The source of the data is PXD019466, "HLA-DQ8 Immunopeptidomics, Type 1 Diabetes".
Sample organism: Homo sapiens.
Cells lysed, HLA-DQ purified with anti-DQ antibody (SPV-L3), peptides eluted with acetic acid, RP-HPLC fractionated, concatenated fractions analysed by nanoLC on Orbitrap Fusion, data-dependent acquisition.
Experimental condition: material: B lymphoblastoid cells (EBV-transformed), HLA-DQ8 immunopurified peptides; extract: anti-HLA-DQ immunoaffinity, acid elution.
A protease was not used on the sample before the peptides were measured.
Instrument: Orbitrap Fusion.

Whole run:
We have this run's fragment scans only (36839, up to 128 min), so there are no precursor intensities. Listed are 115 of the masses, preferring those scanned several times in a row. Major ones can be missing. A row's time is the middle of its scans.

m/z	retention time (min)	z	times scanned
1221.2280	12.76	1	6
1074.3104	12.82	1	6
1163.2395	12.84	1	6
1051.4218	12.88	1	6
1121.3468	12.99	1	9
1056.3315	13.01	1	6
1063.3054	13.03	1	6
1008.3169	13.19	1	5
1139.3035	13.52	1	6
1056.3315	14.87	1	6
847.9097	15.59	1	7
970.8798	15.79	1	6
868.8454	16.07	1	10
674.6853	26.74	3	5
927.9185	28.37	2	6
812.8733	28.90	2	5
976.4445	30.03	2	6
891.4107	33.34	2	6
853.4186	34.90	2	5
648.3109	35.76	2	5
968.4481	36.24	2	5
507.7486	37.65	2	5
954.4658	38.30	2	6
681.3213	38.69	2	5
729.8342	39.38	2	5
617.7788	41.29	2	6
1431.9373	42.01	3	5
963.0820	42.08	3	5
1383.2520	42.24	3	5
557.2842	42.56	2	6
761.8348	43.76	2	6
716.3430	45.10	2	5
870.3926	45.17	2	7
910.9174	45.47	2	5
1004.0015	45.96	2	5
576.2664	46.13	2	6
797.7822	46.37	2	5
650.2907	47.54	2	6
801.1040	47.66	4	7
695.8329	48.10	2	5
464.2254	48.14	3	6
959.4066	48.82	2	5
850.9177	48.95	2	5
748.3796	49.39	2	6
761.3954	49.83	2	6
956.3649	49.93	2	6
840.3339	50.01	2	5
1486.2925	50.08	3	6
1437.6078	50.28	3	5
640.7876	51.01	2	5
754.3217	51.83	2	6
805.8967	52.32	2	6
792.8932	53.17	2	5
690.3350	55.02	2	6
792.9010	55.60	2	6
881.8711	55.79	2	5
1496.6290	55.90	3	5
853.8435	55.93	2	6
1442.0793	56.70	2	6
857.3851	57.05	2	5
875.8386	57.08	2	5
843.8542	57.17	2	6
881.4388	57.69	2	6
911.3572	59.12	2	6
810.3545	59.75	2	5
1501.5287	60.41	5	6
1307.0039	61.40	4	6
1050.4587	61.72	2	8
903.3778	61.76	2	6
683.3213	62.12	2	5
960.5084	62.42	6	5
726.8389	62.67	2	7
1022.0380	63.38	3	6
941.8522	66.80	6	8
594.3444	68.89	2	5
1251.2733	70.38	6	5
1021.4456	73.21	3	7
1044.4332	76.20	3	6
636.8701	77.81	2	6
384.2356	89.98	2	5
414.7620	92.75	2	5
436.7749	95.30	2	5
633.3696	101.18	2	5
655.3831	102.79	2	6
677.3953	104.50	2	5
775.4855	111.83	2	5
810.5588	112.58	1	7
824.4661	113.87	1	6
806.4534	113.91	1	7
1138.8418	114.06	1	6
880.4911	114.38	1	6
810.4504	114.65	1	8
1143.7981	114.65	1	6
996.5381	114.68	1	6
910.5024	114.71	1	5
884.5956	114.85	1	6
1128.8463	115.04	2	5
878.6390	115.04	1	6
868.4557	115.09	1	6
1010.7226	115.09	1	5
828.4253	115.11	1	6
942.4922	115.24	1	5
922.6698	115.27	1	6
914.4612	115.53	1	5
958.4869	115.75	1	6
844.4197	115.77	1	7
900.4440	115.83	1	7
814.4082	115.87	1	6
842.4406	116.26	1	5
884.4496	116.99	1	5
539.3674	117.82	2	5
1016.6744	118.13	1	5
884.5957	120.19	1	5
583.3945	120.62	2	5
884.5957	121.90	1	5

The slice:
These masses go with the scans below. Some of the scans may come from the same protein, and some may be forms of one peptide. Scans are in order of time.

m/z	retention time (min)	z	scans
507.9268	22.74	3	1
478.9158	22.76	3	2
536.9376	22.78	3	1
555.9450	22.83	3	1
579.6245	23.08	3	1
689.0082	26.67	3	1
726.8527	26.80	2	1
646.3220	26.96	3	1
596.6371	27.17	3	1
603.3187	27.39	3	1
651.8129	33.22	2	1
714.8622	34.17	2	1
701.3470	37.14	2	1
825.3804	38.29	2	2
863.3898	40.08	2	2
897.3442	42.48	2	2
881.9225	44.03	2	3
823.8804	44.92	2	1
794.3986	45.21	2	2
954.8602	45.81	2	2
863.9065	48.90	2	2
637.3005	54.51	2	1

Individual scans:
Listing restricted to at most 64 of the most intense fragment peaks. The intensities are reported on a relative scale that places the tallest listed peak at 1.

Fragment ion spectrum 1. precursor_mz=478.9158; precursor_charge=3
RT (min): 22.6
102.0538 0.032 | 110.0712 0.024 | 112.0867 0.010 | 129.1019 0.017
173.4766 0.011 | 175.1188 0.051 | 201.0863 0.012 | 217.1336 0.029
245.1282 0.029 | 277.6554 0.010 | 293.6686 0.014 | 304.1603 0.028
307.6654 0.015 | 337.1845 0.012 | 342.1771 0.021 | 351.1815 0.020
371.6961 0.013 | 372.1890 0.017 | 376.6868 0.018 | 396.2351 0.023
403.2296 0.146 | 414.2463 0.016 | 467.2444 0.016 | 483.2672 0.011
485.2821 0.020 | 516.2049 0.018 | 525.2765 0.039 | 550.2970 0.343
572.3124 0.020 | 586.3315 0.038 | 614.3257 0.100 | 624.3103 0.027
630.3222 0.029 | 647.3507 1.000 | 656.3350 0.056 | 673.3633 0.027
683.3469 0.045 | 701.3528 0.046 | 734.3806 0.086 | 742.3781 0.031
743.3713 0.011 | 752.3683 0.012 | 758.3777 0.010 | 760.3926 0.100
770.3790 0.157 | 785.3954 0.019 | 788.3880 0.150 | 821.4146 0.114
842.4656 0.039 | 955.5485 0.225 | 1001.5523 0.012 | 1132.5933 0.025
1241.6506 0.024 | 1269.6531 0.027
Match: RKEAESSPFVER (high)
Ion assignments: {"immonium E": 102.0538, "immonium R-NH3": 112.0867, "y1+": 175.1188, "internal-EA": 201.0863, "internal-PF-CO": 217.1336, "internal-PF": 245.1282, "y2+": 304.1603, "b5++": 307.6654, "b6-H2O++": 342.1771, "b6++": 351.1815, "b3-H2O+": 396.2351, "y3+": 403.2296, "b3+": 414.2463, "b4+": 485.2821, "y4+": 550.2970, "a5+": 586.3315, "b5+": 614.3257, "y5-NH3+": 630.3222, "y5+": 647.3507, "a6+": 673.3633, "b6-H2O+": 683.3469, "b6+": 701.3528, "y6+": 734.3806, "a7+": 760.3926, "b7-H2O+": 770.3790, "b7+": 788.3880, "y7+": 821.4146}

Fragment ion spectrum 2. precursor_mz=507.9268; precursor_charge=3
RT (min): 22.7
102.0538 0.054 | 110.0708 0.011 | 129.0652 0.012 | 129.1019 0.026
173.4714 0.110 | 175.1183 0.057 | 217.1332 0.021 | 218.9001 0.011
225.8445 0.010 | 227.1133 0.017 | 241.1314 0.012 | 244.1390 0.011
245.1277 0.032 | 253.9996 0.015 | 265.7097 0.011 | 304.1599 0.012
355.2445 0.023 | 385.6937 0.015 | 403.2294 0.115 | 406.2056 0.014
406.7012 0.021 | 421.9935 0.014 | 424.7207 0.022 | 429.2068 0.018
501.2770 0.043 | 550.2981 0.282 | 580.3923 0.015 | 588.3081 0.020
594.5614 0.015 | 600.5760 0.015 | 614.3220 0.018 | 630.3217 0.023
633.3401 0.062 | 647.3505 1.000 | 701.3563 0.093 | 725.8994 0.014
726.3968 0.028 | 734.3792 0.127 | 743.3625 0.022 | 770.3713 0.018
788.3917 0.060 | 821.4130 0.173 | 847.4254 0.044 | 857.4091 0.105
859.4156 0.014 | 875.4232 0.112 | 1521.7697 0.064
Compared with scan 1, the neutral mass is about 87.03 Da heavier. Shared peaks include scan 1's y1+, y2+, y3+, y4+, y5+, y6+ and y7+. Shifted by that mass: that scan's b3+ to 501.2770 (b4+ here), b5+ to 701.3563 (b6+ here), b6+ to 788.3917 (b7+ here), b7+ to 875.4232 (b8+ here).
Match: SRKEAESSPFVER (high)
Ion assignments: {"immonium E": 102.0538, "y1+": 175.1183, "internal-PF-CO": 217.1332, "b2-NH3+": 227.1133, "b2+": 244.1390, "internal-PF": 245.1277, "y2+": 304.1599, "b7-H2O++": 385.6937, "y3+": 403.2294, "b8-H2O++": 429.2068, "b4+": 501.2770, "y4+": 550.2981, "y5-NH3+": 630.3217, "y5+": 647.3505, "b6+": 701.3563, "y6+": 734.3792, "b7-H2O+": 770.3713, "b7+": 788.3917, "y7+": 821.4130, "a8+": 847.4254, "b8-H2O+": 857.4091, "b8+": 875.4232, "precursor+": 1521.7697}

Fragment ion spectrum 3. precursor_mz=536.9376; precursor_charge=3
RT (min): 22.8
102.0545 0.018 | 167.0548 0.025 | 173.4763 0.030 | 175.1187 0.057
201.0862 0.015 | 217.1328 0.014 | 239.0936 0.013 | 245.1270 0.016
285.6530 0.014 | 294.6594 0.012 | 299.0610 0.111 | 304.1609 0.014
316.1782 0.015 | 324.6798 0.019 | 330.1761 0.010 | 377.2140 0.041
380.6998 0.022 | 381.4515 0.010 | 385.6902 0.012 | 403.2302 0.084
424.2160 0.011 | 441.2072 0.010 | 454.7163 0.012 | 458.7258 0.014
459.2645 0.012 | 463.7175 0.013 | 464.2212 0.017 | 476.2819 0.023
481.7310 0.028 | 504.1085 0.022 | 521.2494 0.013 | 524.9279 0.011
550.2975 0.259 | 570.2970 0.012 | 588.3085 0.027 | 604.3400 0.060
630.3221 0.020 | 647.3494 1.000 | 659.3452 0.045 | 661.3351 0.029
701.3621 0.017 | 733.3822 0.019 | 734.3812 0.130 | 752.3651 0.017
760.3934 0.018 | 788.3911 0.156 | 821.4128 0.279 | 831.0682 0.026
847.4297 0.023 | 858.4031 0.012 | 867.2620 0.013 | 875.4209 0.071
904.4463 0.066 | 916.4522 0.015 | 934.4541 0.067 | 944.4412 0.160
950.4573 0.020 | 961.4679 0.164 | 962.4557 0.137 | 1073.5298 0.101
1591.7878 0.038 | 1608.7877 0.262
Relative to scan 2, the neutral mass is about 87.03 Da heavier. The peaks in common include that scan's y1+, y2+, y3+, y4+, y5+, y6+ and y7+. Moved by the same mass: scan 2's b4+ to 588.3085 (b5+ here), b6+ to 788.3911 (b7+ here), b7+ to 875.4209 (b8+ here), b8+ to 962.4557 (b9+ here).
Match: SSRKEAESSPFVER (high)
Ion assignments: {"immonium E": 102.0545, "y1+": 175.1187, "internal-EA": 201.0862, "internal-PF-CO": 217.1328, "internal-PF": 245.1270, "b5-H2O++": 285.6530, "b5++": 294.6594, "y2+": 304.1609, "b6++": 330.1761, "b7-H2O++": 385.6902, "y3+": 403.2302, "b4+": 459.2645, "b9++": 481.7310, "b10-H2O++": 521.2494, "y4+": 550.2975, "b5-H2O+": 570.2970, "b5+": 588.3085, "y5-NH3+": 630.3221, "y5+": 647.3494, "b6+": 659.3452, "y6+": 734.3812, "a7+": 760.3934, "b7+": 788.3911, "y7+": 821.4128, "a8+": 847.4297, "b8+": 875.4209, "a9+": 934.4541, "b9-H2O+": 944.4412, "y8+": 950.4573, "b9+": 962.4557, "precursor+": 1608.7877}

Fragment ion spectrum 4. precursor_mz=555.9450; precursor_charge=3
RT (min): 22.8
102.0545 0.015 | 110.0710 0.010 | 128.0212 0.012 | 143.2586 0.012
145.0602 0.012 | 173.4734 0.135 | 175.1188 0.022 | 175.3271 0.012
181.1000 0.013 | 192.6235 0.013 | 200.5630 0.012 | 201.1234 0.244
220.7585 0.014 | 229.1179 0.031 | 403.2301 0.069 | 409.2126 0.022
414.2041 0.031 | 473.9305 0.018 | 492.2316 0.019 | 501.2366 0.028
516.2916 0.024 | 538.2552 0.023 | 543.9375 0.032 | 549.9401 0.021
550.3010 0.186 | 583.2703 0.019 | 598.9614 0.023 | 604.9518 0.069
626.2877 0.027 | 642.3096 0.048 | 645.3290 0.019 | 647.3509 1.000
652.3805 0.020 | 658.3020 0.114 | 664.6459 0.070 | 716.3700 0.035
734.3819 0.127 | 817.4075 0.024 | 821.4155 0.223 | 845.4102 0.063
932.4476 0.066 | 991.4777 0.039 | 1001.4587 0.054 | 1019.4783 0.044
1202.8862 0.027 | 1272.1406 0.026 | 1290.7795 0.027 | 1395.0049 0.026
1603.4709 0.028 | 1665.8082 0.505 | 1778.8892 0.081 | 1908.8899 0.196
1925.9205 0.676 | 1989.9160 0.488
Relative to scan 3, the neutral mass is about 57.02 Da heavier. Shared peaks include scan 3's y1+, y3+, y4+, y5+, y6+ and y7+. Shifted by that mass: that scan's b4+ to 516.2916 (b5+ here), b5+ to 645.3290 (b6+ here), b6+ to 716.3700 (b7+ here), b7+ to 845.4102 (b8+ here), b8+ to 932.4476 (b9+ here).
Match: GSSRKEAESSPFVER (high)
Ion assignments: {"immonium E": 102.0545, "b2+": 145.0602, "y1+": 175.1188, "y3+": 403.2301, "b8-H2O++": 414.2041, "b10-H2O++": 501.2366, "b5+": 516.2916, "precursor-H2O+++": 549.9401, "y4+": 550.3010, "b6+": 645.3290, "y5+": 647.3509, "b7+": 716.3700, "y6+": 734.3819, "y7+": 821.4155, "b8+": 845.4102, "b9+": 932.4476, "a10+": 991.4777, "b10-H2O+": 1001.4587, "b10+": 1019.4783}

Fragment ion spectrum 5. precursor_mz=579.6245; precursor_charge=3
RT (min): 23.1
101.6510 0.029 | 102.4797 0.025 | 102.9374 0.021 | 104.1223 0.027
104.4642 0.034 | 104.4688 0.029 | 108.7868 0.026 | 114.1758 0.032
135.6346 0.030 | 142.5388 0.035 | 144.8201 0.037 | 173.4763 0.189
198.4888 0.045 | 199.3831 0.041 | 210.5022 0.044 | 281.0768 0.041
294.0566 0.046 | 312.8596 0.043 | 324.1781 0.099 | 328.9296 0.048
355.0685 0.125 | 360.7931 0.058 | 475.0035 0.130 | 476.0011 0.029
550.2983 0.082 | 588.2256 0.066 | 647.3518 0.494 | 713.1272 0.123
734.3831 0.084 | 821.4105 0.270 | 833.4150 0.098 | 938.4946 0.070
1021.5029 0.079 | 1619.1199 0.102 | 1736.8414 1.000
Against scan 4, this peptide measures about 71.04 Da heavier. Recurring here: that scan's y4+, y5+, y6+ and y7+.
Match: AGSSRKEAESSPFVER (fairly high)
Ion assignments: {"y5++": 324.1781, "y4+": 550.2983, "y5+": 647.3518, "y6+": 734.3831, "y7+": 821.4105, "y15++": 833.4150, "y9+": 1021.5029}

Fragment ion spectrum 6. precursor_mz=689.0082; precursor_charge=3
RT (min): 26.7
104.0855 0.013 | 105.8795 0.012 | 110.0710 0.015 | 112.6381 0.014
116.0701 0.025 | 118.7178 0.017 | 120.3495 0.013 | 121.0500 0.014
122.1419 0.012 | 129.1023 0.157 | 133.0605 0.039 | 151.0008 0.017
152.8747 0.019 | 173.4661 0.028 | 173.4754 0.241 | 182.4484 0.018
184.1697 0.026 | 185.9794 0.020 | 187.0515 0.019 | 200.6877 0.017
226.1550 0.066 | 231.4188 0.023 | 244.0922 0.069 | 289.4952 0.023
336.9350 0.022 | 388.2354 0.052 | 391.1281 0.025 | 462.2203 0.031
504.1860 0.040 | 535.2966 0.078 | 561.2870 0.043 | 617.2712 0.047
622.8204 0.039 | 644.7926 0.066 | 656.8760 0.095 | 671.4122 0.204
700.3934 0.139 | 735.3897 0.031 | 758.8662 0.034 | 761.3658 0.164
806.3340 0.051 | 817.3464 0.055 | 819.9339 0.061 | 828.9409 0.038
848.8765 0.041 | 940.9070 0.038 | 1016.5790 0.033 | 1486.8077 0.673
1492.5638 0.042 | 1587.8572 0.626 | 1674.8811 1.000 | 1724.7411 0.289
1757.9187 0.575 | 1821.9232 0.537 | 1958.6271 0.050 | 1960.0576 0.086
Match: DQM[+15.9949]STSSVQALAERKNRQ (fairly high)
Ion assignments: {"b2+": 244.0922, "b3+": 391.1281, "y11++": 656.8760, "y12++": 700.3934, "y13-NH3++": 735.3897, "y15-H2O++": 828.9409, "y13+": 1486.8077, "y14+": 1587.8572, "y15+": 1674.8811, "y16-CH4SO+": 1757.9187, "y16+": 1821.9232}

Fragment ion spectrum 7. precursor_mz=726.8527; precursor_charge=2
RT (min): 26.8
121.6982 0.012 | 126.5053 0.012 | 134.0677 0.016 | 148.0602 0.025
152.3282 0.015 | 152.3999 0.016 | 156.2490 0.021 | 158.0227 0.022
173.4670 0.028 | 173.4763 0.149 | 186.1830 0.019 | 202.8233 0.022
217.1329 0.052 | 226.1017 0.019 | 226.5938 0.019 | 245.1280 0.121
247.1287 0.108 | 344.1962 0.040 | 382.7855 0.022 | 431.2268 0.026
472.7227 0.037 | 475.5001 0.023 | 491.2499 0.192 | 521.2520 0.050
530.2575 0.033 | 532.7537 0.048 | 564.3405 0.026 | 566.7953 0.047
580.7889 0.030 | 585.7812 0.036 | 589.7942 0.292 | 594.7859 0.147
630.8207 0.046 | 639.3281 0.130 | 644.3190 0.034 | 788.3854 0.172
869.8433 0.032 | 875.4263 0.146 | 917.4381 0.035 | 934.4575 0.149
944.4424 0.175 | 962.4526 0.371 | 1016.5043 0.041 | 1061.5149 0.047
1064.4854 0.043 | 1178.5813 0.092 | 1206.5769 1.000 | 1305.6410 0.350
Relative to scan 3, the neutral mass is about 156.10 Da lighter. Recurring here: that scan's b7+, b8+ and b9+. Moved by the same mass: scan 3's y2+ to 148.0602 (y1+ here), y3+ to 247.1287 (y2+ here), y5+ to 491.2499 (y4+ here).
Match: SSRKEAESSPFVE (fairly high)
Ion assignments: {"y1+": 148.0602, "internal-PF-CO": 217.1329, "internal-PF": 245.1280, "y2+": 247.1287, "internal-PFV": 344.1962, "internal-SPFV": 431.2268, "b9-H2O++": 472.7227, "y4+": 491.2499, "b10-H2O++": 521.2520, "b10++": 530.2575, "b11-H2O++": 594.7859, "b12-H2O++": 644.3190, "b7+": 788.3854, "b8+": 875.4263, "a9+": 934.4575, "b9-H2O+": 944.4424, "b9+": 962.4526, "a11+": 1178.5813, "b11+": 1206.5769, "b12+": 1305.6410}

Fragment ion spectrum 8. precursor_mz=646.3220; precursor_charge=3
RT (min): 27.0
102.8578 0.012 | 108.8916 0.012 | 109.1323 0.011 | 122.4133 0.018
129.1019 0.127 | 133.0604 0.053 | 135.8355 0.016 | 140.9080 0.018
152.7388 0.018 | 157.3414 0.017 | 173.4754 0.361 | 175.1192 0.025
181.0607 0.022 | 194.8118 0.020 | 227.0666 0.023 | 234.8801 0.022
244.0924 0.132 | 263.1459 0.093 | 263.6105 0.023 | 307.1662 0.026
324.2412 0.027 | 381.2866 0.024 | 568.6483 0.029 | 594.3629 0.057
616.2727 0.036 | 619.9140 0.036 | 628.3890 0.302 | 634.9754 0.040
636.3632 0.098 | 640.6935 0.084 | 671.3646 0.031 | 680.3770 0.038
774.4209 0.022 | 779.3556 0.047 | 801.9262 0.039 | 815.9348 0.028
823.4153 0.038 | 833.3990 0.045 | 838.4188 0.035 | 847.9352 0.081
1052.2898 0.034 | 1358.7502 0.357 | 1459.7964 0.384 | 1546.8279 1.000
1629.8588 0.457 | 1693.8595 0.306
Against scan 6, this peptide measures about 128.06 Da lighter. Shared peaks include that scan's b2+. Moved by the same mass, divided by the ion's charge: that scan's y12++ to 636.3632 (y11++ here), y13+ to 1358.7502 (y12+ here), y14+ to 1459.7964 (y13+ here), y15+ to 1546.8279 (y14+ here), y16+ to 1693.8595 (y15+ here).
Match: DQM[+15.9949]STSSVQALAERKNR (fairly high)
Ion assignments: {"y1+": 175.1192, "b2-NH3+": 227.0666, "b2+": 244.0924, "y11++": 636.3632, "y12-NH3++": 671.3646, "y12+": 1358.7502, "y13+": 1459.7964, "y14+": 1546.8279, "y15-CH4SO+": 1629.8588, "y15+": 1693.8595}

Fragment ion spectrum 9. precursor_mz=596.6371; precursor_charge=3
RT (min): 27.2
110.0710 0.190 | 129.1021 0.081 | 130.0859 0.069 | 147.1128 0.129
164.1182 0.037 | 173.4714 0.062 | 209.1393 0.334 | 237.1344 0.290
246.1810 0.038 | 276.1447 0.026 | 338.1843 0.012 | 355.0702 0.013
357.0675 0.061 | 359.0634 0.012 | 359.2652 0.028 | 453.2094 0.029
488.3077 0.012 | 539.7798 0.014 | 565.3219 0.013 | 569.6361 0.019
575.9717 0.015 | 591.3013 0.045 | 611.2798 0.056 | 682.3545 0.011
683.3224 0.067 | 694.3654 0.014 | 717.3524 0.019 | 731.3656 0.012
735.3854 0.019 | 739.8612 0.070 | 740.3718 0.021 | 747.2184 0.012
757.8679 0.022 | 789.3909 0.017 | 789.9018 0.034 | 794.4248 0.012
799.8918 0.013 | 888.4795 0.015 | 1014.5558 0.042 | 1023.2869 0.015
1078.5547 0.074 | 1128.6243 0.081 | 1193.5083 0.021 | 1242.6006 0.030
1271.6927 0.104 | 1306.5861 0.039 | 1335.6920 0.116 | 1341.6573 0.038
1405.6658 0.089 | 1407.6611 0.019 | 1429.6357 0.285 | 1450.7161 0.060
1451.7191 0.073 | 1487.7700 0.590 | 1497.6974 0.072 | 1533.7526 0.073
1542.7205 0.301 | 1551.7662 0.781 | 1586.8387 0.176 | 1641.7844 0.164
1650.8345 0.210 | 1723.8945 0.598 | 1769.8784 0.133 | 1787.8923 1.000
Match: HVTDTGVGM[+15.9949]TREELVK (high)
Ion assignments: {"immonium H": 110.0710, "y1-H2O+": 129.1021, "y1-NH3+": 130.0859, "y1+": 147.1128, "a2+": 209.1393, "b2+": 237.1344, "y2+": 246.1810, "b3+": 338.1843, "y3+": 359.2652, "b4+": 453.2094, "y4+": 488.3077, "y9++": 539.7798, "b6+": 611.2798, "y13-NH3++": 717.3524, "y9-CH4SO+": 1014.5558, "y9+": 1078.5547, "y12-CH4SO+": 1271.6927, "y12+": 1335.6920, "b13+": 1429.6357, "y13+": 1450.7161, "y13+ 13C": 1451.7191, "y14-CH4SO+": 1487.7700, "y14-H2O+": 1533.7526, "b14+": 1542.7205, "y14+": 1551.7662, "y15-CH4SO+": 1586.8387, "b15+": 1641.7844, "y15+": 1650.8345, "precursor+": 1787.8923}

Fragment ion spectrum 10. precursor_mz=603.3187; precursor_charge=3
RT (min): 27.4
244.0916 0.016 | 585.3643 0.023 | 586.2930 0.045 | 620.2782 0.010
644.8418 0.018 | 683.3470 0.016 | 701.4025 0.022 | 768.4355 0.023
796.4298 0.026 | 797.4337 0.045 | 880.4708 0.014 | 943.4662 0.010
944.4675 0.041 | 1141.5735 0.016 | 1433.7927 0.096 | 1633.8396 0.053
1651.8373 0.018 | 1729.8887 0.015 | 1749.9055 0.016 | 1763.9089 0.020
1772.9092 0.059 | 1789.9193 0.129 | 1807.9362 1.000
Match: GTTDKYGRLDRELQR (low)
Ion assignments: {"y10-NH3++": 644.8418, "y5+": 701.4025, "y11+": 1433.7927, "b14+": 1633.8396, "precursor+": 1807.9362}

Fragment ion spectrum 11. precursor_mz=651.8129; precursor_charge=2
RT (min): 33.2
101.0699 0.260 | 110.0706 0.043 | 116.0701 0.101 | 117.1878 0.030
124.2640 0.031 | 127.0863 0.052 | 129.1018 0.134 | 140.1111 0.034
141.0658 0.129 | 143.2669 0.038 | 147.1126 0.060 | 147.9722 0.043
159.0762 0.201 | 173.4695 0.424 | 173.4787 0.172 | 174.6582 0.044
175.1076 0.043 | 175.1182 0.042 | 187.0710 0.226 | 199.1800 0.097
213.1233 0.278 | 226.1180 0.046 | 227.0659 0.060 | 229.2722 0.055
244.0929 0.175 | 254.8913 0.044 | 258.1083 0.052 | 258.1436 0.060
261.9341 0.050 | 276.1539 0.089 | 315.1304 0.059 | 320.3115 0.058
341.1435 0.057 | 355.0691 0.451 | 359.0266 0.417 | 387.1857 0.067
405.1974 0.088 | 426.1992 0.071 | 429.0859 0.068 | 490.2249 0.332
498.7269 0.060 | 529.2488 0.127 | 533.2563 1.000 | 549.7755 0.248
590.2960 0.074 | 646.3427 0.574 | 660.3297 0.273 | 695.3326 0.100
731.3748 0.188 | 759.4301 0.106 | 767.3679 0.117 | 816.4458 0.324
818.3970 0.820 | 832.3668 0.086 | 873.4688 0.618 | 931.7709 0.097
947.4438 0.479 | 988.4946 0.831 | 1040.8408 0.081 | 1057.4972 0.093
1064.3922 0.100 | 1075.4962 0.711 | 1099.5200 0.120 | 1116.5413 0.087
Match: GEQDGGLIGAEEK (high)
Ion assignments: {"immonium Q": 101.0699, "y1-H2O+": 129.1018, "y1+": 147.1126, "a2+": 159.0762, "b2+": 187.0710, "internal-GAE": 258.1083, "y2-H2O+": 258.1436, "y2+": 276.1539, "b3+": 315.1304, "y3-H2O+": 387.1857, "y3+": 405.1974, "y5+": 533.2563, "y11-H2O++": 549.7755, "y6+": 646.3427, "y7+": 759.4301, "y8+": 816.4458, "y9+": 873.4688, "y10+": 988.4946, "y11-NH3+": 1099.5200, "y11+": 1116.5413}
Apparently also in the isolation window: LLQESAAVGREE (2+), giving y4+ 490.2249, y6+ 660.3297, y8+ 818.3970, y9+ 947.4438, y10+ 1075.4962

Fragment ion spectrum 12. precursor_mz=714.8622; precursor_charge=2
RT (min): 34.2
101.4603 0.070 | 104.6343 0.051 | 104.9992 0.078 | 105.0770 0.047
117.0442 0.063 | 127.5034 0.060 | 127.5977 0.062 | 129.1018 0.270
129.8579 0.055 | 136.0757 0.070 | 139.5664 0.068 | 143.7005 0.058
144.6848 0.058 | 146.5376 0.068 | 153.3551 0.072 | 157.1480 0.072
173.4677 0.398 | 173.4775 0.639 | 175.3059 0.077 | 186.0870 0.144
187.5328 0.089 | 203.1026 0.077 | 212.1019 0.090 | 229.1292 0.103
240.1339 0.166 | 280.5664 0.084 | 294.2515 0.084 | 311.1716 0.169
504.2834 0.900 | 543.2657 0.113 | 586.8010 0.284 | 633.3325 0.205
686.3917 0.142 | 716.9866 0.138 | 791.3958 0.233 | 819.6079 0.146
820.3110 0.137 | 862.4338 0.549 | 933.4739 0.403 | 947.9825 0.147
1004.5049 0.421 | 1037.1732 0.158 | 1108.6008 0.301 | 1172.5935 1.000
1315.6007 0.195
Match: GAGAPAAAASAEPKIM[+15.9949] (high)
Ion assignments: {"b3+": 186.0870, "internal-APA": 240.1339, "internal-APAA": 311.1716, "y4+": 504.2834, "y12++": 586.8010, "y5+": 633.3325, "y7+": 791.3958, "y8+": 862.4338, "y9+": 933.4739, "y10+": 1004.5049, "y12-CH4SO+": 1108.6008, "y12+": 1172.5935}

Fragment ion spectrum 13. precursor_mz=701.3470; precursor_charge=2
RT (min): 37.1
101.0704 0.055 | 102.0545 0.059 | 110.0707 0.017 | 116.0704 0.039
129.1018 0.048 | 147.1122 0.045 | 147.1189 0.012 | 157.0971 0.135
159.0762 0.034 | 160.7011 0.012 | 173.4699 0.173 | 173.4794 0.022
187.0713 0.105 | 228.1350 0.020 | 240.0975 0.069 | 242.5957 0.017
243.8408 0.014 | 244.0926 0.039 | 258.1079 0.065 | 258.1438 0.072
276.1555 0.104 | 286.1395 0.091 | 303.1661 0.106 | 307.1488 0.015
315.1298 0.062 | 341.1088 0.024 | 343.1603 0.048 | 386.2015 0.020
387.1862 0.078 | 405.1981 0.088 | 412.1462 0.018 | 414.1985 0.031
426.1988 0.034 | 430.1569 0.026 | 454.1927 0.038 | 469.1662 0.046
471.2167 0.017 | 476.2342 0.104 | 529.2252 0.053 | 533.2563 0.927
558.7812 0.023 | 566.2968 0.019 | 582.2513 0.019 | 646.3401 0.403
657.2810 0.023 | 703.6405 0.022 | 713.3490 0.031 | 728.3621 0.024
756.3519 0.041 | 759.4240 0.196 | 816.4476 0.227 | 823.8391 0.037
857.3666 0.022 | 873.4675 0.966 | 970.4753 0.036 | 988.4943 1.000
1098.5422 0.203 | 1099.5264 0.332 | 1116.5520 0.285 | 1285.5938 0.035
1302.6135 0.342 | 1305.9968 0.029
Relative to scan 11, this peptide measures about 99.07 Da heavier. Recurring here: scan 11's y3+, y5+, y6+, y7+, y8+, y9+, y10+ and y11+. Shifted by that mass: that scan's b2+ to 286.1395 (b3+ here), b3+ to 414.1985 (b4+ here).
Match: VGEQDGGLIGAEEK (high)
Ion assignments: {"immonium Q": 101.0704, "immonium E": 102.0545, "a2+": 129.1018, "y1+": 147.1122, "b2+": 157.0971, "internal-GE-CO": 159.0762, "internal-GE": 187.0713, "internal-GGL": 228.1350, "internal-EQ-H2O": 240.0975, "internal-QD": 244.0926, "internal-EQ": 258.1079, "a3+": 258.1438, "y2+": 276.1555, "b3+": 286.1395, "internal-GEQ": 315.1298, "internal-DGGL": 343.1603, "a4+": 386.2015, "y3-H2O+": 387.1862, "y3+": 405.1981, "b4+": 414.1985, "internal-GEQD": 430.1569, "y4+": 476.2342, "b5+": 529.2252, "y5+": 533.2563, "y11++": 558.7812, "y6+": 646.3401, "a8+": 728.3621, "b8+": 756.3519, "y7+": 759.4240, "y8+": 816.4476, "y9+": 873.4675, "y10-H2O+": 970.4753, "y10+": 988.4943, "y11-H2O+": 1098.5422, "y11-NH3+": 1099.5264, "y11+": 1116.5520, "y13-NH3+": 1285.5938, "y13+": 1302.6135}

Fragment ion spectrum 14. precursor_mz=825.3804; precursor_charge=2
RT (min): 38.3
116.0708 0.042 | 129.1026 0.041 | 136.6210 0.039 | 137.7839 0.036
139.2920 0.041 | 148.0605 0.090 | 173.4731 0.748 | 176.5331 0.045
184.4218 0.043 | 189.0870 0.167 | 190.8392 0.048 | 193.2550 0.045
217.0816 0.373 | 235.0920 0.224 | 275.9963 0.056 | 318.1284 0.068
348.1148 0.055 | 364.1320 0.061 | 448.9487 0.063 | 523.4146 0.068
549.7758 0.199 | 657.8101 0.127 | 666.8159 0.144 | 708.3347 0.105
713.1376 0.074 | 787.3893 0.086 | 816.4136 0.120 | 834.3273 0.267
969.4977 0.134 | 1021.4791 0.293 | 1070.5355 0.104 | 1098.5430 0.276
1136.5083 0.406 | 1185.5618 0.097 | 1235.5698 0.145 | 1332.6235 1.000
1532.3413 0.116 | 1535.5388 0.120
Match: SETPVDVRVSSEESE (high)
Ion assignments: {"y1+": 148.0605, "a2+": 189.0870, "b2+": 217.0816, "y2+": 235.0920, "b3+": 318.1284, "y3+": 364.1320, "y12-H2O++": 657.8101, "y12++": 666.8159, "b13++": 708.3347, "y9+": 1021.4791, "b10+": 1070.5355, "y10+": 1136.5083, "y11+": 1235.5698, "y12+": 1332.6235}

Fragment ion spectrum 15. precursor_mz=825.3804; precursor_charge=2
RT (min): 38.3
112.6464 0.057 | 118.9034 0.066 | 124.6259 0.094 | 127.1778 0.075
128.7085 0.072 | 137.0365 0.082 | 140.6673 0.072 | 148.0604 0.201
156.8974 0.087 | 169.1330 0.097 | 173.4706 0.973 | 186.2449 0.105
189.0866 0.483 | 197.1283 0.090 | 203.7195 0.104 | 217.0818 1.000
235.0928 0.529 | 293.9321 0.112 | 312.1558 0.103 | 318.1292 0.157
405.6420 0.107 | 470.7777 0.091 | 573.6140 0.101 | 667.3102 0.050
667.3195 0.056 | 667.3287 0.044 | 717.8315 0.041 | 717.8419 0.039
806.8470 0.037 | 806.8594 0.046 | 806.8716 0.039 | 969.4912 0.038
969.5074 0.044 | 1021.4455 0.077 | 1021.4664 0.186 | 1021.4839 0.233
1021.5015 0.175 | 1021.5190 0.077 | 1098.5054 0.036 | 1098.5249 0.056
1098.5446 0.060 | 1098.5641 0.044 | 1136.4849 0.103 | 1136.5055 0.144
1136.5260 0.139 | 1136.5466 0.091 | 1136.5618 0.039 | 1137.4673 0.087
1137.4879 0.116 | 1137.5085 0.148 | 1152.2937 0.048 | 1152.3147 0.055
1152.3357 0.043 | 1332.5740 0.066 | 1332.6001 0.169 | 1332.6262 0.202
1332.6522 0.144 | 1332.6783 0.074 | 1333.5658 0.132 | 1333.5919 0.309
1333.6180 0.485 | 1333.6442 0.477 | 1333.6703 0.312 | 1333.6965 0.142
The same precursor as scan 14 and at about the same time. Shared peaks include that scan's b2+, b3+, y1+, y2+, y9+, y10+ and y12+.
Match: SETPVDVRVSSEESE (fairly high)
Ion assignments: {"y1+": 148.0604, "a2+": 189.0866, "b2+": 217.0818, "y2+": 235.0928, "internal-PVD": 312.1558, "b3+": 318.1292, "y9+": 1021.4839, "y10+": 1136.5055, "y12+": 1332.6262}

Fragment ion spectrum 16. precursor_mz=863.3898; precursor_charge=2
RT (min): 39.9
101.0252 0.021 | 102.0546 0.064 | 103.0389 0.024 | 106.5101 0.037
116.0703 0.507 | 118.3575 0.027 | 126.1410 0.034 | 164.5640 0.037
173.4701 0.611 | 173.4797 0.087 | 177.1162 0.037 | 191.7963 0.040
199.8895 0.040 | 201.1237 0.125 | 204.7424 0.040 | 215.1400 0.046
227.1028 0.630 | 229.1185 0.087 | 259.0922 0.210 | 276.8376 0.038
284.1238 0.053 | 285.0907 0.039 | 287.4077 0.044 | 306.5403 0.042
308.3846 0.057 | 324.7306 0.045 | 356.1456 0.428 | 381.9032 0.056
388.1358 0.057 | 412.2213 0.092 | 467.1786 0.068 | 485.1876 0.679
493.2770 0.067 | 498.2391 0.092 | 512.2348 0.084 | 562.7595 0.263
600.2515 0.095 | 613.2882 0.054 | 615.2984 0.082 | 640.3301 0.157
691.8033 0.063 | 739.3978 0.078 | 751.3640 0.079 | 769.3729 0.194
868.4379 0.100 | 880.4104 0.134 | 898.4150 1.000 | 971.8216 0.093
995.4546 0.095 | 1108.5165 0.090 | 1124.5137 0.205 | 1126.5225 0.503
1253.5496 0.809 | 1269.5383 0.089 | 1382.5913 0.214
Match: IDPDAKVEEEPEEEP (high)
Ion assignments: {"immonium E": 102.0546, "y1+": 116.0703, "a2+": 201.1237, "y2-H2O+": 227.1028, "b2+": 229.1185, "internal-EE": 259.0922, "internal-PDA": 284.1238, "y3-H2O+": 356.1456, "internal-EEE": 388.1358, "internal-PDAK": 412.2213, "y4-H2O+": 485.1876, "b5+": 512.2348, "y5+": 600.2515, "b6+": 640.3301, "y12-H2O++": 691.8033, "b7+": 739.3978, "b8+": 868.4379, "b10-H2O+": 1108.5165, "b10+": 1126.5225, "y12-H2O+": 1382.5913}

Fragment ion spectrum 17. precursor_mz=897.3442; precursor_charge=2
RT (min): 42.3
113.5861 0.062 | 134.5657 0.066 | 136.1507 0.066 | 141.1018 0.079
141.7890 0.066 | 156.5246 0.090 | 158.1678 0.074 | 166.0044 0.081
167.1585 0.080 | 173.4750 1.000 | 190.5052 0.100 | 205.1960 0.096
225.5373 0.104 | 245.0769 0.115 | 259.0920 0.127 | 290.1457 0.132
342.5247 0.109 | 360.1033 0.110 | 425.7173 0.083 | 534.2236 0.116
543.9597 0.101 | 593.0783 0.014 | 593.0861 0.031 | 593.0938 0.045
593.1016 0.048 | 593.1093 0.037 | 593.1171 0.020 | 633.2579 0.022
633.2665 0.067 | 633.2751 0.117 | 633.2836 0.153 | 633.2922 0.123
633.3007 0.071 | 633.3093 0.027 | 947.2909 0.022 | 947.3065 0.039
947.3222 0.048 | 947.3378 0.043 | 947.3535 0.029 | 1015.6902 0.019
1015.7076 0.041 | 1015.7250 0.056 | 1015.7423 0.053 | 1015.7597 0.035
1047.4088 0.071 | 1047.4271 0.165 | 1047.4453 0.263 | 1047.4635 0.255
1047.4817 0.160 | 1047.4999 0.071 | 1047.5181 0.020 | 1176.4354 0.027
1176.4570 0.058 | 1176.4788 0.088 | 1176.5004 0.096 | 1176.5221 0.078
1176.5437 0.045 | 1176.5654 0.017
Match: DEDEEEGEEVVEDRD (high)
Ion assignments: {"b2+": 245.0769, "y2+": 290.1457, "b3+": 360.1033, "y5+": 633.2836, "y9+": 1047.4635, "y10+": 1176.5004}

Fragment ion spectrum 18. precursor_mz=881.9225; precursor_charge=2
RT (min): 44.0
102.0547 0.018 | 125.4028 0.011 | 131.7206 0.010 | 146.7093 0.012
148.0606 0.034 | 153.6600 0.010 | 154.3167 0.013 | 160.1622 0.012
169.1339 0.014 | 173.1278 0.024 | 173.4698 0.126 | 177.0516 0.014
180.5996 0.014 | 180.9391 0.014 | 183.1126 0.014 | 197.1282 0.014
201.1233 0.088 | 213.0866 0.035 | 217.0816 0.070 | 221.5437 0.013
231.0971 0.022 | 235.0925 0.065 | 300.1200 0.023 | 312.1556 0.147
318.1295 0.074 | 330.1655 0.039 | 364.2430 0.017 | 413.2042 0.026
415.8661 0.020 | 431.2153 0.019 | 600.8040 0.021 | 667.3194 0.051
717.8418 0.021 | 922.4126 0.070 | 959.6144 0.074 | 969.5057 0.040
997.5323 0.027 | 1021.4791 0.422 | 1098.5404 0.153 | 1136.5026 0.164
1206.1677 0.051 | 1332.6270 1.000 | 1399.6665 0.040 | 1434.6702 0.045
Against scan 14, this peptide measures about 113.08 Da heavier. The peaks in common include scan 14's y1+, y2+, y9+, y10+ and y12+. Moved by the same mass: scan 14's b2+ to 330.1655 (b3+ here), b3+ to 431.2153 (b4+ here).
Match: ISETPVDVRVSSEESE (high)
Ion assignments: {"immonium E": 102.0547, "y1+": 148.0606, "internal-PV-CO": 169.1339, "a2+": 173.1278, "b2-H2O+": 183.1126, "internal-PV": 197.1282, "b2+": 201.1233, "internal-ET-H2O": 213.0866, "y2-H2O+": 217.0816, "internal-ET": 231.0971, "y2+": 235.0925, "internal-SET-H2O": 300.1200, "b3-H2O+": 312.1556, "internal-SET": 318.1295, "b3+": 330.1655, "b4-H2O+": 413.2042, "b4+": 431.2153, "y8+": 922.4126, "b9+": 997.5323, "y9+": 1021.4791, "y10+": 1136.5026, "y12+": 1332.6270}

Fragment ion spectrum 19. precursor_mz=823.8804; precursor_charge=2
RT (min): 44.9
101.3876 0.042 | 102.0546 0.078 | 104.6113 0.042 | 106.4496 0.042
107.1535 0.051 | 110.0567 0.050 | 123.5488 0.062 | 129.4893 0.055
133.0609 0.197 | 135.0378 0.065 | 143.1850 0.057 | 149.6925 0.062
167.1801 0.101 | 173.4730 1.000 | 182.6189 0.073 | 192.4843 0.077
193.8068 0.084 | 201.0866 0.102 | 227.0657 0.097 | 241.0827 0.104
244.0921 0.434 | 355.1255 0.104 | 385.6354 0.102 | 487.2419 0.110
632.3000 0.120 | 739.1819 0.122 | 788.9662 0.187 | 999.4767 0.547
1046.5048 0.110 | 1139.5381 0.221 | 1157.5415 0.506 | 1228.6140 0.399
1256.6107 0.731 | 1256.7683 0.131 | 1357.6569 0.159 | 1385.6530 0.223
Match: GDAEEVRELGTVEEN (high)
Ion assignments: {"immonium E": 102.0546, "y1+": 133.0609, "internal-AE": 201.0866, "b3+": 244.0921, "b4-H2O+": 355.1255, "b9+": 999.4767, "y9+": 1046.5048, "b11-H2O+": 1139.5381, "b11+": 1157.5415, "a12+": 1228.6140, "b12+": 1256.6107, "a13+": 1357.6569, "b13+": 1385.6530}

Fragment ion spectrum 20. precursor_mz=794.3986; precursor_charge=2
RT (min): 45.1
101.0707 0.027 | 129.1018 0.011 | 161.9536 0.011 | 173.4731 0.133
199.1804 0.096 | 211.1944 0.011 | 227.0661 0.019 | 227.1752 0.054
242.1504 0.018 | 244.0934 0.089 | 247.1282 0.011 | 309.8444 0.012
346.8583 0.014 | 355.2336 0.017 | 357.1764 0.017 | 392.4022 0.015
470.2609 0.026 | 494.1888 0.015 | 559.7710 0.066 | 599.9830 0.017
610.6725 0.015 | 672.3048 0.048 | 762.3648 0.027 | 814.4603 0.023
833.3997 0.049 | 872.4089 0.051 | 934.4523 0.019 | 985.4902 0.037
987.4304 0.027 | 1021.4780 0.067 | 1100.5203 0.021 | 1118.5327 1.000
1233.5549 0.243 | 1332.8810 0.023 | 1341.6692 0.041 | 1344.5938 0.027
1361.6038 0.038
Match: LLQDPSTATREEID (high)
Ion assignments: {"immonium Q": 101.0707, "a2+": 199.1804, "b2+": 227.1752, "internal-LQ": 242.1504, "internal-QD": 244.0934, "y2+": 247.1282, "b3+": 355.2336, "internal-LQD": 357.1764, "b4+": 470.2609, "y10++": 559.7710, "y12-H2O++": 672.3048, "y6+": 762.3648, "y7+": 833.3997, "y8+": 934.4523, "y9+": 1021.4780, "y10-H2O+": 1100.5203, "y10+": 1118.5327, "y11+": 1233.5549, "b12+": 1341.6692, "y12-NH3+": 1344.5938, "y12+": 1361.6038}

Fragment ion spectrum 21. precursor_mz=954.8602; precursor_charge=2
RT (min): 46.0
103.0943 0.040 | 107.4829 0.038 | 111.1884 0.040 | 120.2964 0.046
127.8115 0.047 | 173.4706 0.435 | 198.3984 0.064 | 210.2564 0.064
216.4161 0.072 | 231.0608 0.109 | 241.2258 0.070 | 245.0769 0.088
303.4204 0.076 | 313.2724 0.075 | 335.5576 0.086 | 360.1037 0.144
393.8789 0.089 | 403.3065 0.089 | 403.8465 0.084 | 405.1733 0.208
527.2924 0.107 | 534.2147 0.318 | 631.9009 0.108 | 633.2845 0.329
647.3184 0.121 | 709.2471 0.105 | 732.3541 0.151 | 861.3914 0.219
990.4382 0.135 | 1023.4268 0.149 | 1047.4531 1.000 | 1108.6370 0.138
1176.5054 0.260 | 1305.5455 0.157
Against scan 17, this peptide measures about 115.03 Da heavier. Recurring here: that scan's y5+, y9+ and y10+. Moved by the same mass: that scan's b2+ to 360.1037 (b3+ here), y2+ to 405.1733 (y3+ here).
Match: DDEDEEEGEEVVEDRD (high)
Ion assignments: {"b2+": 231.0608, "internal-DE": 245.0769, "b3+": 360.1037, "y3+": 405.1733, "y4+": 534.2147, "y5+": 633.2845, "y6+": 732.3541, "y7+": 861.3914, "y8+": 990.4382, "y9+": 1047.4531, "y10+": 1176.5054, "y11+": 1305.5455}

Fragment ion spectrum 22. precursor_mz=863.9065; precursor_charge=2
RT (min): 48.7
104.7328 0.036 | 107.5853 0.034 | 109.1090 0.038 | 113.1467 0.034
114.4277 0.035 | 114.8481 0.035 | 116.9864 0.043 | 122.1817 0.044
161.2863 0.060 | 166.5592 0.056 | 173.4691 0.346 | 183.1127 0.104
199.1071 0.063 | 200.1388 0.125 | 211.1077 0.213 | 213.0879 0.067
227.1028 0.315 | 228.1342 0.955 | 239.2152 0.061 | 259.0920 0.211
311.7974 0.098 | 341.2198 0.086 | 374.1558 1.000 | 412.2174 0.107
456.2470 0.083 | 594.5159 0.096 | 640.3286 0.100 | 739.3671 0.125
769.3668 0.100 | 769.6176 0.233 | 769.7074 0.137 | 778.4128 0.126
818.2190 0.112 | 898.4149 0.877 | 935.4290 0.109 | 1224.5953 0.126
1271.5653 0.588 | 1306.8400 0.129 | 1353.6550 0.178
Match: LNIDPDAKVEEEPEE (fairly high)
Ion assignments: {"internal-EP-CO": 199.1071, "a2+": 200.1388, "b2-NH3+": 211.1077, "internal-DP": 213.0879, "internal-EP": 227.1028, "b2+": 228.1342, "y2-H2O+": 259.0920, "b3+": 341.2198, "y3+": 374.1558, "internal-PDAK": 412.2174, "b4+": 456.2470, "internal-PDAKVE": 640.3286, "b7+": 739.3671, "y11+": 1271.5653, "b12+": 1353.6550}

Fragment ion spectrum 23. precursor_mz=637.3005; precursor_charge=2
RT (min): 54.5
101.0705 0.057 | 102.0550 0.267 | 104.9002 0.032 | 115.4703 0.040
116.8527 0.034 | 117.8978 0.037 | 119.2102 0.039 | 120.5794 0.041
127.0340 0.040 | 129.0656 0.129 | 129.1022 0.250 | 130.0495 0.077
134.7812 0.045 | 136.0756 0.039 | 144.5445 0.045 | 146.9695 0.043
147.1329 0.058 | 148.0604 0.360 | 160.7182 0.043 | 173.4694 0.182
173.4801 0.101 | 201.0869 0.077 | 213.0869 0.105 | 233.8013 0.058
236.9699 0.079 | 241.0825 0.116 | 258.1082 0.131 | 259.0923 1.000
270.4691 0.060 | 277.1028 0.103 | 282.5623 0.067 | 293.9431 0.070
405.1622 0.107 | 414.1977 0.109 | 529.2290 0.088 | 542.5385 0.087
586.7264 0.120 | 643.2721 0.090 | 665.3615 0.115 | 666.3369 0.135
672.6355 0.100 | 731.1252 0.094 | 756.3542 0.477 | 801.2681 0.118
Relative to scan 13, this peptide measures about 128.09 Da lighter. Recurring here: scan 13's b4+, b5+ and b8+. Shifted by that mass: scan 13's y2+ to 148.0604 (y1+ here), y3+ to 277.1028 (y2+ here), y5+ to 405.1622 (y4+ here).
Match: VGEQDGGLIGAEE (high)
Ion assignments: {"immonium Q": 101.0705, "immonium E": 102.0550, "internal-GA": 129.0656, "a2+": 129.1022, "y1-H2O+": 130.0495, "y1+": 148.0604, "internal-AE": 201.0869, "internal-EQ": 258.1082, "y2-H2O+": 259.0923, "y2+": 277.1028, "y4+": 405.1622, "b4+": 414.1977, "b5+": 529.2290, "b7+": 643.2721, "b8+": 756.3542}

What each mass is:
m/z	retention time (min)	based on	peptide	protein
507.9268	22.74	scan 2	SRKEAESSPFVER	HSP90B1
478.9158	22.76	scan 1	RKEAESSPFVER	HSP90B1
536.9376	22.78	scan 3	SSRKEAESSPFVER	HSP90B1
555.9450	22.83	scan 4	GSSRKEAESSPFVER	HSP90B1
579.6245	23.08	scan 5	AGSSRKEAESSPFVER	HSP90B1
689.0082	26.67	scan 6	DQM[+15.9949]STSSVQALAERKNRQ	STX6
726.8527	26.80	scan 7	SSRKEAESSPFVE	HSP90B1
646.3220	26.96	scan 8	DQM[+15.9949]STSSVQALAERKNR	STX6
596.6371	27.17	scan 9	HVTDTGVGM[+15.9949]TREELVK	HSP90B1
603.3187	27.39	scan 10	GTTDKYGRLDRELQR (uncertain)	STX6, if the peptide is right
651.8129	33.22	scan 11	GEQDGGLIGAEEK	APLP2
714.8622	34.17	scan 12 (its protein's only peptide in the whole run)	GAGAPAAAASAEPKIM[+15.9949]	UBQLN1 (rests on one peptide)
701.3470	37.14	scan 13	VGEQDGGLIGAEEK	APLP2
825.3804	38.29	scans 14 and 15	SETPVDVRVSSEESE	APLP2
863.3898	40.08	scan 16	IDPDAKVEEEPEEEP	HSP90B1
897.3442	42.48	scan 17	DEDEEEGEEVVEDRD	APLP2
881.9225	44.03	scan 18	ISETPVDVRVSSEESE	APLP2
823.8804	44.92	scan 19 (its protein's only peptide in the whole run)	GDAEEVRELGTVEEN	RFTN1 (rests on one peptide)
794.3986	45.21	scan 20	LLQDPSTATREEID	STX6
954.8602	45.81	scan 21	DDEDEEEGEEVVEDRD	APLP2
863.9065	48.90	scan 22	LNIDPDAKVEEEPEE	HSP90B1
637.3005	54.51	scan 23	VGEQDGGLIGAEE	APLP2

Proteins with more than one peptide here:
- Scans 1, 2, 3, 4, 5, 7, 9, 16 and 22: 9 peptides of Endoplasmin (HSP90B1, P14625). These scans cover residues 146-161, 542-557 and 747-763 of its 803 residues.
- Scans 6, 8 and 20: 3 peptides of Syntaxin-6 (STX6, O43752). These scans cover residues 31-44 and 104-121 of its 255 residues. Scan 10 may belong here too.
- Scans 11, 13, 14, 15, 17, 18, 21 and 23: 7 peptides of Amyloid beta precursor like protein 2 (APLP2, Q06481). These scans cover residues 257-272, 579-594 and 628-641 of its 763 residues.